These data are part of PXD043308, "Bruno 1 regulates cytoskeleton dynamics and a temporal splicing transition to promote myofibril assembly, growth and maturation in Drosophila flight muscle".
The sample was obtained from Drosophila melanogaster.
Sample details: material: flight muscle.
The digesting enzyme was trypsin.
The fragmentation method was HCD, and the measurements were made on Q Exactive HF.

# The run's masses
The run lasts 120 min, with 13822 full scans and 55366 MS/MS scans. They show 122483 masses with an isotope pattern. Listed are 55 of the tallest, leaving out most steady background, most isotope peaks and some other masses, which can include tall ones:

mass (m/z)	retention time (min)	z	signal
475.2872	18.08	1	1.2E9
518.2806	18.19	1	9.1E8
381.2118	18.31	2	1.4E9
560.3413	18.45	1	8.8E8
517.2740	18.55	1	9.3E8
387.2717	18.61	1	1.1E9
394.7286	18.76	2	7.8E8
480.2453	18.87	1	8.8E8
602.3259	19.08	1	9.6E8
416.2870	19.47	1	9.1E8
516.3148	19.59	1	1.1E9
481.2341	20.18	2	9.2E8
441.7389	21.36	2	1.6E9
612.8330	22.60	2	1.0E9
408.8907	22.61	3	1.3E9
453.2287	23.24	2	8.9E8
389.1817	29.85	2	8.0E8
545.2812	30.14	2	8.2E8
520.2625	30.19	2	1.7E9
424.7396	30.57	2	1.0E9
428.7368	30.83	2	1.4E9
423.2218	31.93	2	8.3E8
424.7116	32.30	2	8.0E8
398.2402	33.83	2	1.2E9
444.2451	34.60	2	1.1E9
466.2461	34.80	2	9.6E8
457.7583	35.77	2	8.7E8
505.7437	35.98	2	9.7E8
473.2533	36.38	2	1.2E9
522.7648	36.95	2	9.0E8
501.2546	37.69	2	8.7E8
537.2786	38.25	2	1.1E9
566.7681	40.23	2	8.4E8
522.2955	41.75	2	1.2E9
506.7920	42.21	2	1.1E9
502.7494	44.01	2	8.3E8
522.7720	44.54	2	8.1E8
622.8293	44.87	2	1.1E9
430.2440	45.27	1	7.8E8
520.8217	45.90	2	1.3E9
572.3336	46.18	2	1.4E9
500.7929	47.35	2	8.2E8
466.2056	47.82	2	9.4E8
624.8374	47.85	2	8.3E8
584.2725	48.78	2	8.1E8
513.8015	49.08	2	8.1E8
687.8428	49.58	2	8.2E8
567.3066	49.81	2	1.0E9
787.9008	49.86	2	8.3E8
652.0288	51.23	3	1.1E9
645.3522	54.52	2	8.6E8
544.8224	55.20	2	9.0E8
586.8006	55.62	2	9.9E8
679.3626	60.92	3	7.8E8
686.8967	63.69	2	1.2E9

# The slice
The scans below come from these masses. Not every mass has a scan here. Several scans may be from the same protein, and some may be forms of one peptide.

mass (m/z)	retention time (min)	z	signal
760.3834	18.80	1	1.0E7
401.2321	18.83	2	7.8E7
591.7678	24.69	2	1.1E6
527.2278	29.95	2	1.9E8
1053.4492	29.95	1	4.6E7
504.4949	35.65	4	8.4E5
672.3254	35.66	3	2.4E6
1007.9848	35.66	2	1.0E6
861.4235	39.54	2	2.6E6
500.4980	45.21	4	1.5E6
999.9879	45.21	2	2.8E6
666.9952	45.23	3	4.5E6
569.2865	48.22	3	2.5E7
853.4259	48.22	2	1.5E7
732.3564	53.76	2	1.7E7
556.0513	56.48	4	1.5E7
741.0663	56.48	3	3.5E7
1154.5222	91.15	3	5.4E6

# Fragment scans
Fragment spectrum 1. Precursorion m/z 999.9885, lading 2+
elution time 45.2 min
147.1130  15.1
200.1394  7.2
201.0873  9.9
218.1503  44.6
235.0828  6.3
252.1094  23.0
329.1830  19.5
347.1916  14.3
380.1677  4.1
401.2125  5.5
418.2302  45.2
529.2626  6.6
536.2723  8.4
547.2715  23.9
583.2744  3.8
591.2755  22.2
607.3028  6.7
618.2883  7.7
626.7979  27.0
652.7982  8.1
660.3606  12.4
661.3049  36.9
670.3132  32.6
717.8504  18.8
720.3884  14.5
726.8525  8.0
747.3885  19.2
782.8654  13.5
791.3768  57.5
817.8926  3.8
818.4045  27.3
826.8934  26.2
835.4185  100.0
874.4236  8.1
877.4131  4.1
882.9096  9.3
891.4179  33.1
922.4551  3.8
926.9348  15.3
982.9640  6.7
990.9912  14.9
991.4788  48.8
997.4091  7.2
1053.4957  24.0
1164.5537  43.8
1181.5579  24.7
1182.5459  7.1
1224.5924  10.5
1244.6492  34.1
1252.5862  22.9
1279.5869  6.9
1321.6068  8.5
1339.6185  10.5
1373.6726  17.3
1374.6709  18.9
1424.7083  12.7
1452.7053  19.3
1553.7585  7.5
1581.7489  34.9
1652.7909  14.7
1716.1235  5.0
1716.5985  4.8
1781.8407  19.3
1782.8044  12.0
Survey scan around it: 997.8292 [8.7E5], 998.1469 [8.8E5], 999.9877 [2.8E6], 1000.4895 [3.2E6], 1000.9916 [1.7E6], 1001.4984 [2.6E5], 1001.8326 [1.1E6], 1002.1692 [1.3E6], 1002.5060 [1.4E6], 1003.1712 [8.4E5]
Annotated peaks:
y1 +K	147.1130
y2 +A	218.1503
y3 +E	347.1916
y4 +A	418.2302
y5 +E	547.2715
y6 +L	660.3606
y7 +S	747.3885
y11	1164.5537
y12 +D	1279.5869
b2 +NH	252.1094
b3 +Q	380.1677
b4 +R	536.2723
b5 +A	607.3028
b6 +L	720.3884
b7 +D	835.4185
b8 +S	922.4551
b9 +M	1053.4957
b10 +Q	1181.5579
b10^2+	591.2755
b11 +A	1252.5862
b11^2+	626.7979
b12 +S	1339.6185
b12^2+	670.3132
b13 +L	1452.7053
b13^2+	726.8525
b14 +E	1581.7489
b14^2+	791.3768
b15 +A	1652.7909
b15^2+	826.8934
b16 +E	1781.8407
b16^2+	891.4179
b17^2+ +A	926.9348
y2-H2O	200.1394
y3-H2O	329.1830
y5-H2O	529.2626
y13-H2O	1374.6709
b2-NH3	235.0828
b11-NH3^2+	618.2883
b12-H2O	1321.6068
b12-H2O^2+	661.3049
b13-H2O^2+	717.8504
b14-NH3^2+	782.8654
b15-H2O^2+	817.8926
b16-NH3^2+	882.9096
a11	1224.5924
a13	1424.7083
a14	1553.7585
precursor-H2O^2+	990.9912
precursor-NH3^2+	991.4788
int(EA)	201.0873
Top hit: NHQRALDSMQASLEAEAK
Confidence in the match: 99%
Source protein: Myosin heavy chain, muscle (Mhc, P05661)

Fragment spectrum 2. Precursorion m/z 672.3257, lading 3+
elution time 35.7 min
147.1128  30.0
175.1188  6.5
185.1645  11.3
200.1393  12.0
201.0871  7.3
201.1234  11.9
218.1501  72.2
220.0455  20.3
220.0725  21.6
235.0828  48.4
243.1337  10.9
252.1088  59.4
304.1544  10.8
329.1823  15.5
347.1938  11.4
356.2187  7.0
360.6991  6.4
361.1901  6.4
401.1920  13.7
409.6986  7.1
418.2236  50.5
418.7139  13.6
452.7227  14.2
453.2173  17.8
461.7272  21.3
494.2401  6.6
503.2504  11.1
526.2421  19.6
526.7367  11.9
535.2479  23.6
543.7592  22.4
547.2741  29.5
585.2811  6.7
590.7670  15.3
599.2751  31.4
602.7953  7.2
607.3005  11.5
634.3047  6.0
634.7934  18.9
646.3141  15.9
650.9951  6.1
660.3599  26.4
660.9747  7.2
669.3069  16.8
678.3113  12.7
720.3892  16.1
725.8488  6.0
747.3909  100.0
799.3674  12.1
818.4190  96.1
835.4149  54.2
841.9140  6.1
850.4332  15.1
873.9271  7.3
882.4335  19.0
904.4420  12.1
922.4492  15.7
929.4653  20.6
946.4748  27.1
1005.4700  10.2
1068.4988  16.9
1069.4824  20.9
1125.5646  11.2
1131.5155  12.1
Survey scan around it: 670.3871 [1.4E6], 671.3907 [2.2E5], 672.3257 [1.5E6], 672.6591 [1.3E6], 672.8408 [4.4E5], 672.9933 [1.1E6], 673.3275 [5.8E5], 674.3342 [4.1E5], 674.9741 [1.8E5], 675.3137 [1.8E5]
Relative to scan 1, this peptide measures about 15.99 Da heavier. Recurring here: that scan's b8, y1, y2, y3, y4, y5, y6 and y7. Moved by the same mass, divided by the ion's charge: scan 1's b9 to 1069.4824, b10^2+ to 599.2751, b11^2+ to 634.7934, b12^2+ to 678.3113, b14^2+ to 799.3674.
Annotated peaks:
y1 +K	147.1128
y2 +A	218.1501
y3 +E	347.1938
y4 +A	418.2236
y5 +E	547.2741
y6 +L	660.3599
y7 +S	747.3909
y8 +A	818.4190
y9 +Q	946.4748
y16^2+	882.4335
b2 +NH	252.1088
b5 +QRA	607.3005
b5^2+	304.1544
b6 +L	720.3892
b6^2+	360.6991
b7 +D	835.4149
b8 +S	922.4492
b8^2+	461.7272
b9 +M[Oxidation]	1069.4824
b9^2+	535.2479
b10^2+ +Q	599.2751
b11^2+ +A	634.7934
b12^2+ +S	678.3113
b14^2+ +LE	799.3674
y2-H2O	200.1393
y2-NH3	201.1234
y3-H2O	329.1823
y9-NH3	929.4653
y16-CH4SO^2+	850.4332
y16-NH3^2+	873.9271
b2-NH3	235.0828
b7-NH3^2+	409.6986
b8-H2O	904.4420
b8-H2O^2+	452.7227
b8-NH3^2+	453.2173
b9-H2O^2+	526.2421
b9-NH3^2+	526.7367
b10-NH3^2+	590.7670
b12-H2O^2+	669.3069
b13-H2O^2+	725.8488
precursor-CH4SO^3+	650.9951
int(EA)	201.0871
int(LE)	243.1337
Top hit: NHQRALDSM[Oxidation]QASLEAEAK
Confidence in the match: 99%
Source protein: Myosin heavy chain, muscle (Mhc, P05661)

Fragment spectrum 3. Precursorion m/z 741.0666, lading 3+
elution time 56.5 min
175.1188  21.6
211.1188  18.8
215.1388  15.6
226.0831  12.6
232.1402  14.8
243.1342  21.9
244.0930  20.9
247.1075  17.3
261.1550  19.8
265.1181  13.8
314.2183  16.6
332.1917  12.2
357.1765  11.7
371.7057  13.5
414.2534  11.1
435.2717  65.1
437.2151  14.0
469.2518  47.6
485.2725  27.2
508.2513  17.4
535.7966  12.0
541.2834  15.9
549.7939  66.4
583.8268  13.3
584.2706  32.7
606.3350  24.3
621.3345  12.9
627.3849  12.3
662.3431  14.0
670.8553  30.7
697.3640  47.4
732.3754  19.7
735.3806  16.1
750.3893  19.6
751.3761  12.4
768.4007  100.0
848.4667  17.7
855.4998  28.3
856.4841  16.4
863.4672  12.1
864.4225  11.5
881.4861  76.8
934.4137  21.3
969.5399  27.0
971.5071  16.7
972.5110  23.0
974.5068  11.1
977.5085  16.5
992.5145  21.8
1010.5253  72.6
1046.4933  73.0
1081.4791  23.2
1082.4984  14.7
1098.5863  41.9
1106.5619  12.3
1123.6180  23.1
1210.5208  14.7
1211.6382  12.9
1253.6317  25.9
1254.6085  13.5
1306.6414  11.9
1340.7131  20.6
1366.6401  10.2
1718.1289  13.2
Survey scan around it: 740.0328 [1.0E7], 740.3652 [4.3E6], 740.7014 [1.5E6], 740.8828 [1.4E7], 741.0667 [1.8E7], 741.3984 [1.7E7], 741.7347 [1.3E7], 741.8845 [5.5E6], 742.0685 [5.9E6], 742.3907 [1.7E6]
Annotated peaks:
y2 +NK	261.1550
y3 +A	332.1917
y4 +H	469.2518
y5 +D	584.2706
y6 +L	697.3640
y7 +A	768.4007
y8 +I	881.4861
y9 +E	1010.5253
y10 +L	1123.6180
b2 +KK[Carbamidomethyl]	314.2183
b5 +LEA	627.3849
b6^2+ +D	371.7057
b7 +I	855.4998
b8 +N	969.5399
b8^2+	485.2725
b9 +E	1098.5863
b9^2+	549.7939
b10^2+ +L	606.3350
b11 +E	1340.7131
b11^2+	670.8553
y7-H2O	750.3893
y7-NH3	751.3761
y8-H2O	863.4672
y9-H2O	992.5145
b9-NH3^2+	541.2834
b11-NH3^2+	662.3431
b17-NH3^2+	972.5110
precursor-NH3^3+	735.3806
int(LE-CO)	215.1388
int(NE-H2O)	226.0831
int(LE)	243.1342
int(NE)	244.0930
int(INE)	357.1765
int(ALDH)	437.2151
Top hit: KK[Carbamidomethyl]LEADINELEIALDHANK
Confidence in the match: 30%
Other candidates: K[Carbamidomethyl]KLEADINELEIALDHANK (30%); [Carbamidomethyl]-KKLEADINELEIALDHANK (15%)
Same sequence; the site is what is uncertain.
Source protein: Myosin heavy chain, muscle (Mhc, P05661), if the peptide is right

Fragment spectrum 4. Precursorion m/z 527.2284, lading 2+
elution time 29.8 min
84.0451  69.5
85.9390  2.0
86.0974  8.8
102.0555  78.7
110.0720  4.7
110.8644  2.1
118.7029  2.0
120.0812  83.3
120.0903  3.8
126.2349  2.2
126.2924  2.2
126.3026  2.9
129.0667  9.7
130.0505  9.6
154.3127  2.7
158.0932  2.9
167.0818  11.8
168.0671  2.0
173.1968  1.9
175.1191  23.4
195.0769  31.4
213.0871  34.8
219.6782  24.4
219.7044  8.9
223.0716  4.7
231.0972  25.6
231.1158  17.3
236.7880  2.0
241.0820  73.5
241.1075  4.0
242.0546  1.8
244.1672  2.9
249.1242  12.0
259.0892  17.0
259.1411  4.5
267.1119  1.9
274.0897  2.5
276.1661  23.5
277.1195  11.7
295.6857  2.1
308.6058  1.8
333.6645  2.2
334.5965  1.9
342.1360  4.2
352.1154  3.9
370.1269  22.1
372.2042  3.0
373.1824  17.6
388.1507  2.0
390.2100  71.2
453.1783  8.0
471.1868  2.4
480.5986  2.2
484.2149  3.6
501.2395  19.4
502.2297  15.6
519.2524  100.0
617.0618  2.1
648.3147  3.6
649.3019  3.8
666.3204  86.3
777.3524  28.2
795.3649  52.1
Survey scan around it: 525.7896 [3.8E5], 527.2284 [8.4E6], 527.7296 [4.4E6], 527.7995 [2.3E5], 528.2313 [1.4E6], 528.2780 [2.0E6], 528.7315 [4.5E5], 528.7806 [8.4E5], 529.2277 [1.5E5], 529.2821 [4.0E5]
Annotated peaks:
y1 +R	175.1191
y2 +T	276.1661
y3 +N	390.2100
y4 +E	519.2524
y5 +F	666.3204
y5^2+	333.6645
y6 +E	795.3649
b2 +EE	259.0892
y1-NH3	158.0932
y2-NH3	259.1411
y3-NH3	373.1824
y4-H2O	501.2395
y4-NH3	502.2297
y5-H2O	648.3147
y6-H2O	777.3524
b2-H2O	241.0820
b3-H2O	370.1269
a1	102.0555
a2	231.0972
int(EF-CO)	249.1242
int(EF)	277.1195
E-H2O immonium	84.0451
F immonium	120.0812
Top hit: EEEFENTR
Confidence in the match: 99%
Source protein: Myosin heavy chain, muscle (Mhc, P05661)

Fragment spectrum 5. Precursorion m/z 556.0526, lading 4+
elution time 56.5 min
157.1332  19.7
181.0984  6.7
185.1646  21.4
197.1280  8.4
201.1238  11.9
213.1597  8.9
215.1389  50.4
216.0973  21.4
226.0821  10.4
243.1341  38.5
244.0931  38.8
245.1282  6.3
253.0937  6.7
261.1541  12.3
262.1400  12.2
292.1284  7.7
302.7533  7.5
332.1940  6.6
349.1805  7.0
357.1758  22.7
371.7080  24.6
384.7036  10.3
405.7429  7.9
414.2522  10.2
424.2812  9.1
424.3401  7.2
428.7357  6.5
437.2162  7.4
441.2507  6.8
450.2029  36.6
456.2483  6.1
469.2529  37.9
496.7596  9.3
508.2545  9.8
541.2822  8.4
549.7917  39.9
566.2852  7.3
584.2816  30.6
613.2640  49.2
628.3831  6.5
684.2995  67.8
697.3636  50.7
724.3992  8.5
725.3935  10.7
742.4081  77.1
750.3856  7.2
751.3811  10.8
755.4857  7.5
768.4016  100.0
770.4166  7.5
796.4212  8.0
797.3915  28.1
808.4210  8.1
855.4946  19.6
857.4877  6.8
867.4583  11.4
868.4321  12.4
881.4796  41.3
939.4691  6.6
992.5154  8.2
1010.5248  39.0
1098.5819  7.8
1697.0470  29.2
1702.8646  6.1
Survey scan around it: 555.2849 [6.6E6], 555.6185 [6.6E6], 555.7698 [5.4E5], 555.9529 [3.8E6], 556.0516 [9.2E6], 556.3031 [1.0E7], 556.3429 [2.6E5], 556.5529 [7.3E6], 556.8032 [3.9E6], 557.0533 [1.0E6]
Annotated peaks:
y2 +NK	261.1541
y3 +A	332.1940
y4 +H	469.2529
y5 +D	584.2816
y6 +L	697.3636
y6^2+	349.1805
y7 +A	768.4016
y7^2+	384.7036
y8 +I	881.4796
y8^2+	441.2507
y9 +E	1010.5248
b6	742.4081
b6^2+	371.7080
b7 +I	855.4946
b9 +NE	1098.5819
b9^2+	549.7917
y7-H2O	750.3856
y7-NH3	751.3811
y9-H2O	992.5154
y9-H2O^2+	496.7596
b6-H2O	724.3992
b6-NH3	725.3935
b9-NH3^2+	541.2822
int(LE-CO)	215.1389
int(NE-CO)	216.0973
int(NE-H2O)	226.0821
int(LE)	243.1341
int(NE)	244.0931
int(DH)	253.0937
int(INE)	357.1758
int(ALDH)	437.2162
Top hit: KK[Carbamidomethyl]LEADINELEIALDHANK
Confidence in the match: 35%
Other candidates: K[Carbamidomethyl]KLEADINELEIALDHANK (30%)
Same sequence; the site is what is uncertain.
Source protein: Myosin heavy chain, muscle (Mhc, P05661), if the peptide is right

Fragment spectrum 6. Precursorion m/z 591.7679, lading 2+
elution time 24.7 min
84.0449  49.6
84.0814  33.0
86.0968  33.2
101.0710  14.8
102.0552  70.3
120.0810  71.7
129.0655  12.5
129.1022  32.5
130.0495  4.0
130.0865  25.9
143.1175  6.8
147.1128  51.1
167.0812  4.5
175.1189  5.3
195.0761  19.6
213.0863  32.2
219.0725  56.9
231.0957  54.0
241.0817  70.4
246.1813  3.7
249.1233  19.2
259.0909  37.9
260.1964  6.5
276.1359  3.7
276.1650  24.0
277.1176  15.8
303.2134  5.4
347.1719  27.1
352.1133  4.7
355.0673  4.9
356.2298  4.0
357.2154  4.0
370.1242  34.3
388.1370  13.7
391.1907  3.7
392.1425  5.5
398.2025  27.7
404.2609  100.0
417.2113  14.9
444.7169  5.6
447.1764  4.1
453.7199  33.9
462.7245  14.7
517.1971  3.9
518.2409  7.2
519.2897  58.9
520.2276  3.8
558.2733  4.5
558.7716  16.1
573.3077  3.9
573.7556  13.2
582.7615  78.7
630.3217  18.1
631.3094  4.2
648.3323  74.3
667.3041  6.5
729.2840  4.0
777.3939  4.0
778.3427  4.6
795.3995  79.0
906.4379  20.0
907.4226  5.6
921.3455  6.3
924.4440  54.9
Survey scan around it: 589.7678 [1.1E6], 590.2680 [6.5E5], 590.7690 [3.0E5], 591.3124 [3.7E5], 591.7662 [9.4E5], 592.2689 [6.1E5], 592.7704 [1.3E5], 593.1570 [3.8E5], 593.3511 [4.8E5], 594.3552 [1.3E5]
Compared with scan 4, this peptide measures about 129.08 Da heavier. Recurring here: scan 4's b2. Moved by the same mass, divided by the ion's charge: that scan's y3 to 519.2897 (y4 here), y4 to 648.3323 (y5 here), y5 to 795.3995 (y6 here), y5^2+ to 398.2025 (y6^2+ here), y6 to 924.4440 (y7 here).
Annotated peaks:
y1 +K	147.1128
y2 +R	303.2134
y3 +T	404.2609
y4 +N[Deamidated]	519.2897
y5 +E	648.3323
y6 +F	795.3995
y6^2+	398.2025
y7 +E	924.4440
y7^2+	462.7245
b2 +EE	259.0909
b3 +E	388.1370
y1-H2O	129.1022
y1-NH3	130.0865
y5-H2O	630.3217
y5-NH3	631.3094
y6-H2O	777.3939
y7-H2O	906.4379
y7-NH3	907.4226
y7-H2O^2+	453.7199
y8-H2O^2+	518.2409
b2-H2O	241.0817
b3-H2O	370.1242
b4-H2O	517.1971
a1	102.0552
a2	231.0957
precursor-H2O^2+	582.7615
int(EF-CO)	249.1233
int(EF)	277.1176
int(FEN[Deamidated])	392.1425
E-H2O immonium	84.0449
K-NH3 immonium	84.0814
F immonium	120.0810
Top hit: EEEFEN[Deamidated]TRK
Confidence in the match: 99%
Source protein: Myosin heavy chain, muscle (Mhc, P05661)

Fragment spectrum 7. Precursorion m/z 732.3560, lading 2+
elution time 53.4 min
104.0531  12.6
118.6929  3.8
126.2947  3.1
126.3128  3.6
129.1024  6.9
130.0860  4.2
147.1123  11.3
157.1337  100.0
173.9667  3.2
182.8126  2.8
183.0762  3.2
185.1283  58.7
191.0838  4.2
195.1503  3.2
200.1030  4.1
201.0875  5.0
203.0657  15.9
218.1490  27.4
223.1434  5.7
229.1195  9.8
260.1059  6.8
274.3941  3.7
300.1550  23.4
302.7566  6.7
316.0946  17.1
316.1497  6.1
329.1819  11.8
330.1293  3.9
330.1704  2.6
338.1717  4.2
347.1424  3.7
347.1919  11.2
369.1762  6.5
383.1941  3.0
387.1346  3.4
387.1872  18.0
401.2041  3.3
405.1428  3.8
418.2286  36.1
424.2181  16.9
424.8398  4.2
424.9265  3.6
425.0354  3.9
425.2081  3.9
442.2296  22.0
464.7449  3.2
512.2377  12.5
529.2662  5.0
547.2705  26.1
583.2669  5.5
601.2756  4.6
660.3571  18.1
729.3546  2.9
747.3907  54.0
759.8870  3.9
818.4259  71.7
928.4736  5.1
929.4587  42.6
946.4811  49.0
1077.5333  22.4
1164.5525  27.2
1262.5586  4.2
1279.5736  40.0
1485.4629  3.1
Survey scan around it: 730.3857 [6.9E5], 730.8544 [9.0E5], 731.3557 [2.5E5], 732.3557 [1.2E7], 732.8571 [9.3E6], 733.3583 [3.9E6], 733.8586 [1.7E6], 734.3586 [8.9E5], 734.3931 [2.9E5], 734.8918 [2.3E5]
Relative to scan 1, the neutral mass is about 535.27 Da lighter. Recurring here: that scan's y2, y3, y4, y5, y6, y7, y11 and y12. Moved by the same mass: that scan's b6 to 185.1283 (b2 here), b7 to 300.1550 (b3 here), b8 to 387.1872 (b4 here).
Annotated peaks:
y1 +K	147.1123
y2 +A	218.1490
y3 +E	347.1919
y4 +A	418.2286
y5 +E	547.2705
y6 +L	660.3571
y7 +S	747.3907
y8 +A	818.4259
y9 +Q	946.4811
y10 +M	1077.5333
y11 +S	1164.5525
y12 +D	1279.5736
b2 +AL	185.1283
b3 +D	300.1550
b4 +S	387.1872
y1-H2O	129.1024
y1-NH3	130.0860
y3-H2O	329.1819
y4-NH3	401.2041
y5-H2O	529.2662
y9-H2O	928.4736
y9-NH3	929.4587
y9-H2O^2+	464.7449
y12-NH3	1262.5586
b4-H2O	369.1762
a2	157.1337
int(EA-H2O)	183.0762
int(QA)	200.1030
int(EA)	201.0875
int(DS)	203.0657
int(LD)	229.1195
int(MQ)	260.1059
int(LDS)	316.1497
int(EAE)	330.1293
M immonium	104.0531
Top hit: ALDSMQASLEAEAK
Confidence in the match: 99%
Source protein: Myosin heavy chain, muscle (Mhc, P05661)

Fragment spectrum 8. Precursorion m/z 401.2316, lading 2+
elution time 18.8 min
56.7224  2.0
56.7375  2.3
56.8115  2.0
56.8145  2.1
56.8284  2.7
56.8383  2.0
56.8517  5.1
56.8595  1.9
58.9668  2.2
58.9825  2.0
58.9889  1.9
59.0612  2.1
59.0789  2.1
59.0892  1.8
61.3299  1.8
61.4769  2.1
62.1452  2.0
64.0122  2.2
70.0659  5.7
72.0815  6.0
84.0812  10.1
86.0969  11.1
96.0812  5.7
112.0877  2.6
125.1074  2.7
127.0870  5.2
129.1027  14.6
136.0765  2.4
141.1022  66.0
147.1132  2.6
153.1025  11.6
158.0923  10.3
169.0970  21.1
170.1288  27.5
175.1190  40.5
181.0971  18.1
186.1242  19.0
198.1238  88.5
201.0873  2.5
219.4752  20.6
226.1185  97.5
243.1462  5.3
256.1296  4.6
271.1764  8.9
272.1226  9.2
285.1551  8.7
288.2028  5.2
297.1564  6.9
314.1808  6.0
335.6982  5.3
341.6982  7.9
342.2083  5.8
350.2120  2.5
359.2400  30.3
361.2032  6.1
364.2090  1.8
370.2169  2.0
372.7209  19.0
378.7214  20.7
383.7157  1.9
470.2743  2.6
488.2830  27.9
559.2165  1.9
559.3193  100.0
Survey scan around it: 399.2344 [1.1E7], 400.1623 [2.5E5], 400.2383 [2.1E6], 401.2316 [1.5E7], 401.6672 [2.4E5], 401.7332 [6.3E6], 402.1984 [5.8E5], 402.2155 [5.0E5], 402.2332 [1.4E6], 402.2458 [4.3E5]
Annotated peaks:
y1 +R	175.1190
y2 +L	288.2028
y3 +A	359.2400
y4 +E	488.2830
y5 +A	559.3193
y6^2+ +K[Carbamidomethyl]	372.7209
b2 +GK[Carbamidomethyl]	243.1462
b3 +A	314.1808
y1-NH3	158.0923
y2-NH3	271.1764
y4-H2O	470.2743
y6-NH3^2+	364.2090
b2-NH3	226.1185
b3-NH3	297.1564
int(AE)	201.0873
int(AEA)	272.1226
L/I immonium	86.0969
R-NH3 immonium	112.0877
Top hit: GK[Carbamidomethyl]AEALR
Confidence in the match: 75%
Other candidates: [Carbamidomethyl]-GKAEALR (10%)
Same sequence; the site is what is uncertain.
Source protein: Myosin heavy chain, muscle (Mhc, P05661)

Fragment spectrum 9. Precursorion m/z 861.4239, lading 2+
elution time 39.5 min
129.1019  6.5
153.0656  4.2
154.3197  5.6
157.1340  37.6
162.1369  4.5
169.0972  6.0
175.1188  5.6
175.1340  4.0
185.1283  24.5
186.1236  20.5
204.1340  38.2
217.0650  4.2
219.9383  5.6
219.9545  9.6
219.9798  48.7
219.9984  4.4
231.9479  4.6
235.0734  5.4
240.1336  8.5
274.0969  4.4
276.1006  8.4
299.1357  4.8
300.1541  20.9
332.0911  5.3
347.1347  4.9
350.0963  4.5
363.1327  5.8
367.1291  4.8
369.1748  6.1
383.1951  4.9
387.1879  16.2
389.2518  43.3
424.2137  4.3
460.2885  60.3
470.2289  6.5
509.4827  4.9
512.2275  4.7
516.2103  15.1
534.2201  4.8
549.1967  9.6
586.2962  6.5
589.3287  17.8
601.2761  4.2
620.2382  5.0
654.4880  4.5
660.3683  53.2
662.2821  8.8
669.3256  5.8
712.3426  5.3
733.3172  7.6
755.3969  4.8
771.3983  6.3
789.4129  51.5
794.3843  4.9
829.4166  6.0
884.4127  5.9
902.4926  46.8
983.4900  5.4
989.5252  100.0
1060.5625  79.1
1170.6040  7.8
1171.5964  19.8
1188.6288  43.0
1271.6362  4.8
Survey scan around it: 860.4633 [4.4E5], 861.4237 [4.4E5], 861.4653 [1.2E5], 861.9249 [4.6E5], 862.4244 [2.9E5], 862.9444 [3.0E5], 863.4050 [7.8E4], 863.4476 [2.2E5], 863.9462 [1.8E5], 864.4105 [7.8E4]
Compared with scan 7, the neutral mass is about 258.14 Da heavier. Recurring here: that scan's b2, b3 and b4.
Annotated peaks:
y2 +GK	204.1340
y3 +K[Carbamidomethyl]	389.2518
y4 +A	460.2885
y5 +E	589.3287
y6 +A	660.3683
y7 +E	789.4129
y8 +L	902.4926
y9 +S	989.5252
y10 +A	1060.5625
y11 +Q	1188.6288
b2 +AL	185.1283
b3 +D	300.1541
b4 +S	387.1879
b5 +M[Oxidation]	534.2201
b6 +Q	662.2821
b7 +A	733.3172
y1-H2O	129.1019
y2-H2O	186.1236
y7-H2O	771.3983
y11-H2O	1170.6040
y11-NH3	1171.5964
y11-NH3^2+	586.2962
b4-H2O	369.1748
b5-H2O	516.2103
a2	157.1340
precursor-CH4SO^2+	829.4166
int(SM[Oxidation]-H2O)	217.0650
int(SM[Oxidation])	235.0734
int(M[Oxidation]Q)	276.1006
int(SM[Oxidation]Q)	363.1327
Top hit: ALDSM[Oxidation]QASLEAEAK[Carbamidomethyl]GK
Confidence in the match: 75%
Source protein: Myosin heavy chain, muscle (Mhc, P05661), if the peptide is right

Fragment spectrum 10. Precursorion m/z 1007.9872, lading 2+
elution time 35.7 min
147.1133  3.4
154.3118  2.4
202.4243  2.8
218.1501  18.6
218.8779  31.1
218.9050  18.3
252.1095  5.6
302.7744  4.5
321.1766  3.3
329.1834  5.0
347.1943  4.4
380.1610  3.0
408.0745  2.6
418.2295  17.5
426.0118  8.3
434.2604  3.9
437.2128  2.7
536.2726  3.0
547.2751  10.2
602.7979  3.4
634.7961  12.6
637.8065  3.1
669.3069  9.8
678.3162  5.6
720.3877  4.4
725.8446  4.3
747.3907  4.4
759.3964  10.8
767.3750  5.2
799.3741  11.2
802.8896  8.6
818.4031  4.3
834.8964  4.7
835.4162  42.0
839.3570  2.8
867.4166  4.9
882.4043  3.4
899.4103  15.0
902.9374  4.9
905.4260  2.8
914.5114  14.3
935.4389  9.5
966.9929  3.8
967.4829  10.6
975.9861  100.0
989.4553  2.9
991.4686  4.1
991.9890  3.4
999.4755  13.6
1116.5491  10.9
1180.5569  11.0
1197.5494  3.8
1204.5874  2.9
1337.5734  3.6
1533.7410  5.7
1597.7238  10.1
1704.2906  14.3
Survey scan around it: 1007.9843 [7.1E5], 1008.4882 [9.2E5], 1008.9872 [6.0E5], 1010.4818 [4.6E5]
The same neutral mass as scan 2, in a different charge state and at about the same time. The peaks in common include scan 2's b12^2+, b14^2+, y1, y2, y3, y4, y5 and y7.
Annotated peaks:
y1 +K	147.1133
y2 +A	218.1501
y3 +E	347.1943
y4 +A	418.2295
y5 +E	547.2751
y7 +SL	747.3907
y11	1180.5569
y15^2+	818.4031
b2 +NH	252.1095
b3 +Q	380.1610
b4 +R	536.2726
b6 +AL	720.3877
b7 +D	835.4162
b10 +SM[Oxidation]Q	1197.5494
b11^2+ +A	634.7961
b12^2+ +S	678.3162
b14 +LE	1597.7238
b14^2+	799.3741
b15^2+ +A	834.8964
b16^2+ +E	899.4103
y3-H2O	329.1834
y11-CH4SO	1116.5491
b8-NH3	905.4260
b11-CH4SO	1204.5874
b12-H2O^2+	669.3069
b13-H2O^2+	725.8446
b14-CH4SO	1533.7410
precursor-CH4SO^2+	975.9861
precursor-NH3^2+	999.4755
Top hit: NHQRALDSM[Oxidation]QASLEAEAK
Confidence in the match: 99%
Source protein: Myosin heavy chain, muscle (Mhc, P05661)

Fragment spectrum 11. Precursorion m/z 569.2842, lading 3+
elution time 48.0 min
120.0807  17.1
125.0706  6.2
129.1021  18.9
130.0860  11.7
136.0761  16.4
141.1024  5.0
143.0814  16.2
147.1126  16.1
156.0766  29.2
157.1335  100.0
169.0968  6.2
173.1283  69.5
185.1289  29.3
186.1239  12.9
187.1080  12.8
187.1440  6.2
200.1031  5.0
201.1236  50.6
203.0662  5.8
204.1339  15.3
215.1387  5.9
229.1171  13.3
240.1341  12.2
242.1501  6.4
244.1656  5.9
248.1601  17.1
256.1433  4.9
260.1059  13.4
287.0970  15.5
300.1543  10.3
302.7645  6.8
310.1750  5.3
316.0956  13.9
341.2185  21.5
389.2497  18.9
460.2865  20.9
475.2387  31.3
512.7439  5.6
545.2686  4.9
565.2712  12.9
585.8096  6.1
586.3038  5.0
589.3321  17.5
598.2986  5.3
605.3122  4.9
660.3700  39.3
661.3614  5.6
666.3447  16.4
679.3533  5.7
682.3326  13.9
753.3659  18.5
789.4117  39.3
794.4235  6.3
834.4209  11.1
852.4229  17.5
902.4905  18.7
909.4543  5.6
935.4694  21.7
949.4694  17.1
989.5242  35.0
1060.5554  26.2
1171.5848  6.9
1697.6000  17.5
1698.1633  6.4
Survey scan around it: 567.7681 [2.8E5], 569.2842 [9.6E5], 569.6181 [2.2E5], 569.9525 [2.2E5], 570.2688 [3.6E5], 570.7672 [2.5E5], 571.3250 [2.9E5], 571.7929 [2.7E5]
Relative to scan 7, this peptide measures about 242.13 Da heavier. The peaks in common include scan 7's b2, b3 and y1. Moved by the same mass: scan 7's y2 to 460.2865 (y4 here), y3 to 589.3321 (y5 here), y4 to 660.3700 (y6 here), y5 to 789.4117 (y7 here), y6 to 902.4905 (y8 here).
Annotated peaks:
y1 +K	147.1126
y2 +G	204.1339
y3 +K[Carbamidomethyl]	389.2497
y4 +A	460.2865
y5 +E	589.3321
y6 +A	660.3700
y7 +E	789.4117
y8 +L	902.4905
y9 +S	989.5242
y10 +A	1060.5554
b2 +AL	185.1289
b3 +D	300.1543
y1-H2O	129.1021
y1-NH3	130.0860
y2-H2O	186.1239
y2-NH3	187.1080
y11-NH3	1171.5848
y11-H2O^2+	585.8096
y11-NH3^2+	586.3038
a2	157.1335
int(SL-CO)	173.1283
int(QA)	200.1031
int(SL)	201.1236
int(DS)	203.0662
int(LD)	229.1171
int(MQ)	260.1059
Top hit: ALDSMQASLEAEAK[Carbamidomethyl]GK
Confidence in the match: 90%
Source protein: Myosin heavy chain, muscle (Mhc, P05661)

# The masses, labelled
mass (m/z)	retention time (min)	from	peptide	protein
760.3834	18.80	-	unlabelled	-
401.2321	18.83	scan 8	GK[Carbamidomethyl]AEALR (site uncertain)	Mhc
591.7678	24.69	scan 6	EEEFEN[Deamidated]TRK	Mhc
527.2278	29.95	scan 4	EEEFENTR	Mhc
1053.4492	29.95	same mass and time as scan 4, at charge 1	EEEFENTR	Mhc
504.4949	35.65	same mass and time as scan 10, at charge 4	NHQRALDSM[Oxidation]QASLEAEAK	Mhc
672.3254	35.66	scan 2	NHQRALDSM[Oxidation]QASLEAEAK	Mhc
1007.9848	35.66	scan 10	NHQRALDSM[Oxidation]QASLEAEAK	Mhc
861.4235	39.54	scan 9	ALDSM[Oxidation]QASLEAEAK[Carbamidomethyl]GK (uncertain)	Mhc, if the peptide is right
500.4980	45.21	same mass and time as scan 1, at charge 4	NHQRALDSMQASLEAEAK	Mhc
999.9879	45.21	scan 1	NHQRALDSMQASLEAEAK	Mhc
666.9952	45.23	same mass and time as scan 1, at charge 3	NHQRALDSMQASLEAEAK	Mhc
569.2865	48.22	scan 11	ALDSMQASLEAEAK[Carbamidomethyl]GK	Mhc
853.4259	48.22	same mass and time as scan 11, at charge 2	ALDSMQASLEAEAK[Carbamidomethyl]GK	Mhc
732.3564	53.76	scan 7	ALDSMQASLEAEAK	Mhc
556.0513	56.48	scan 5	KK[Carbamidomethyl]LEADINELEIALDHANK (only a guess)	Mhc, if the peptide is right
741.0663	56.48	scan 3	KK[Carbamidomethyl]LEADINELEIALDHANK (only a guess)	Mhc, if the peptide is right
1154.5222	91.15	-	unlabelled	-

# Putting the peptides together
- Scans 1, 2, 4, 6, 7, 8, 10 and 11: 6 peptides of Myosin heavy chain, muscle (Mhc, P05661). These scans cover residues 1579-1612 of its 1962 residues. Scans 3, 5 and 9 may belong here too.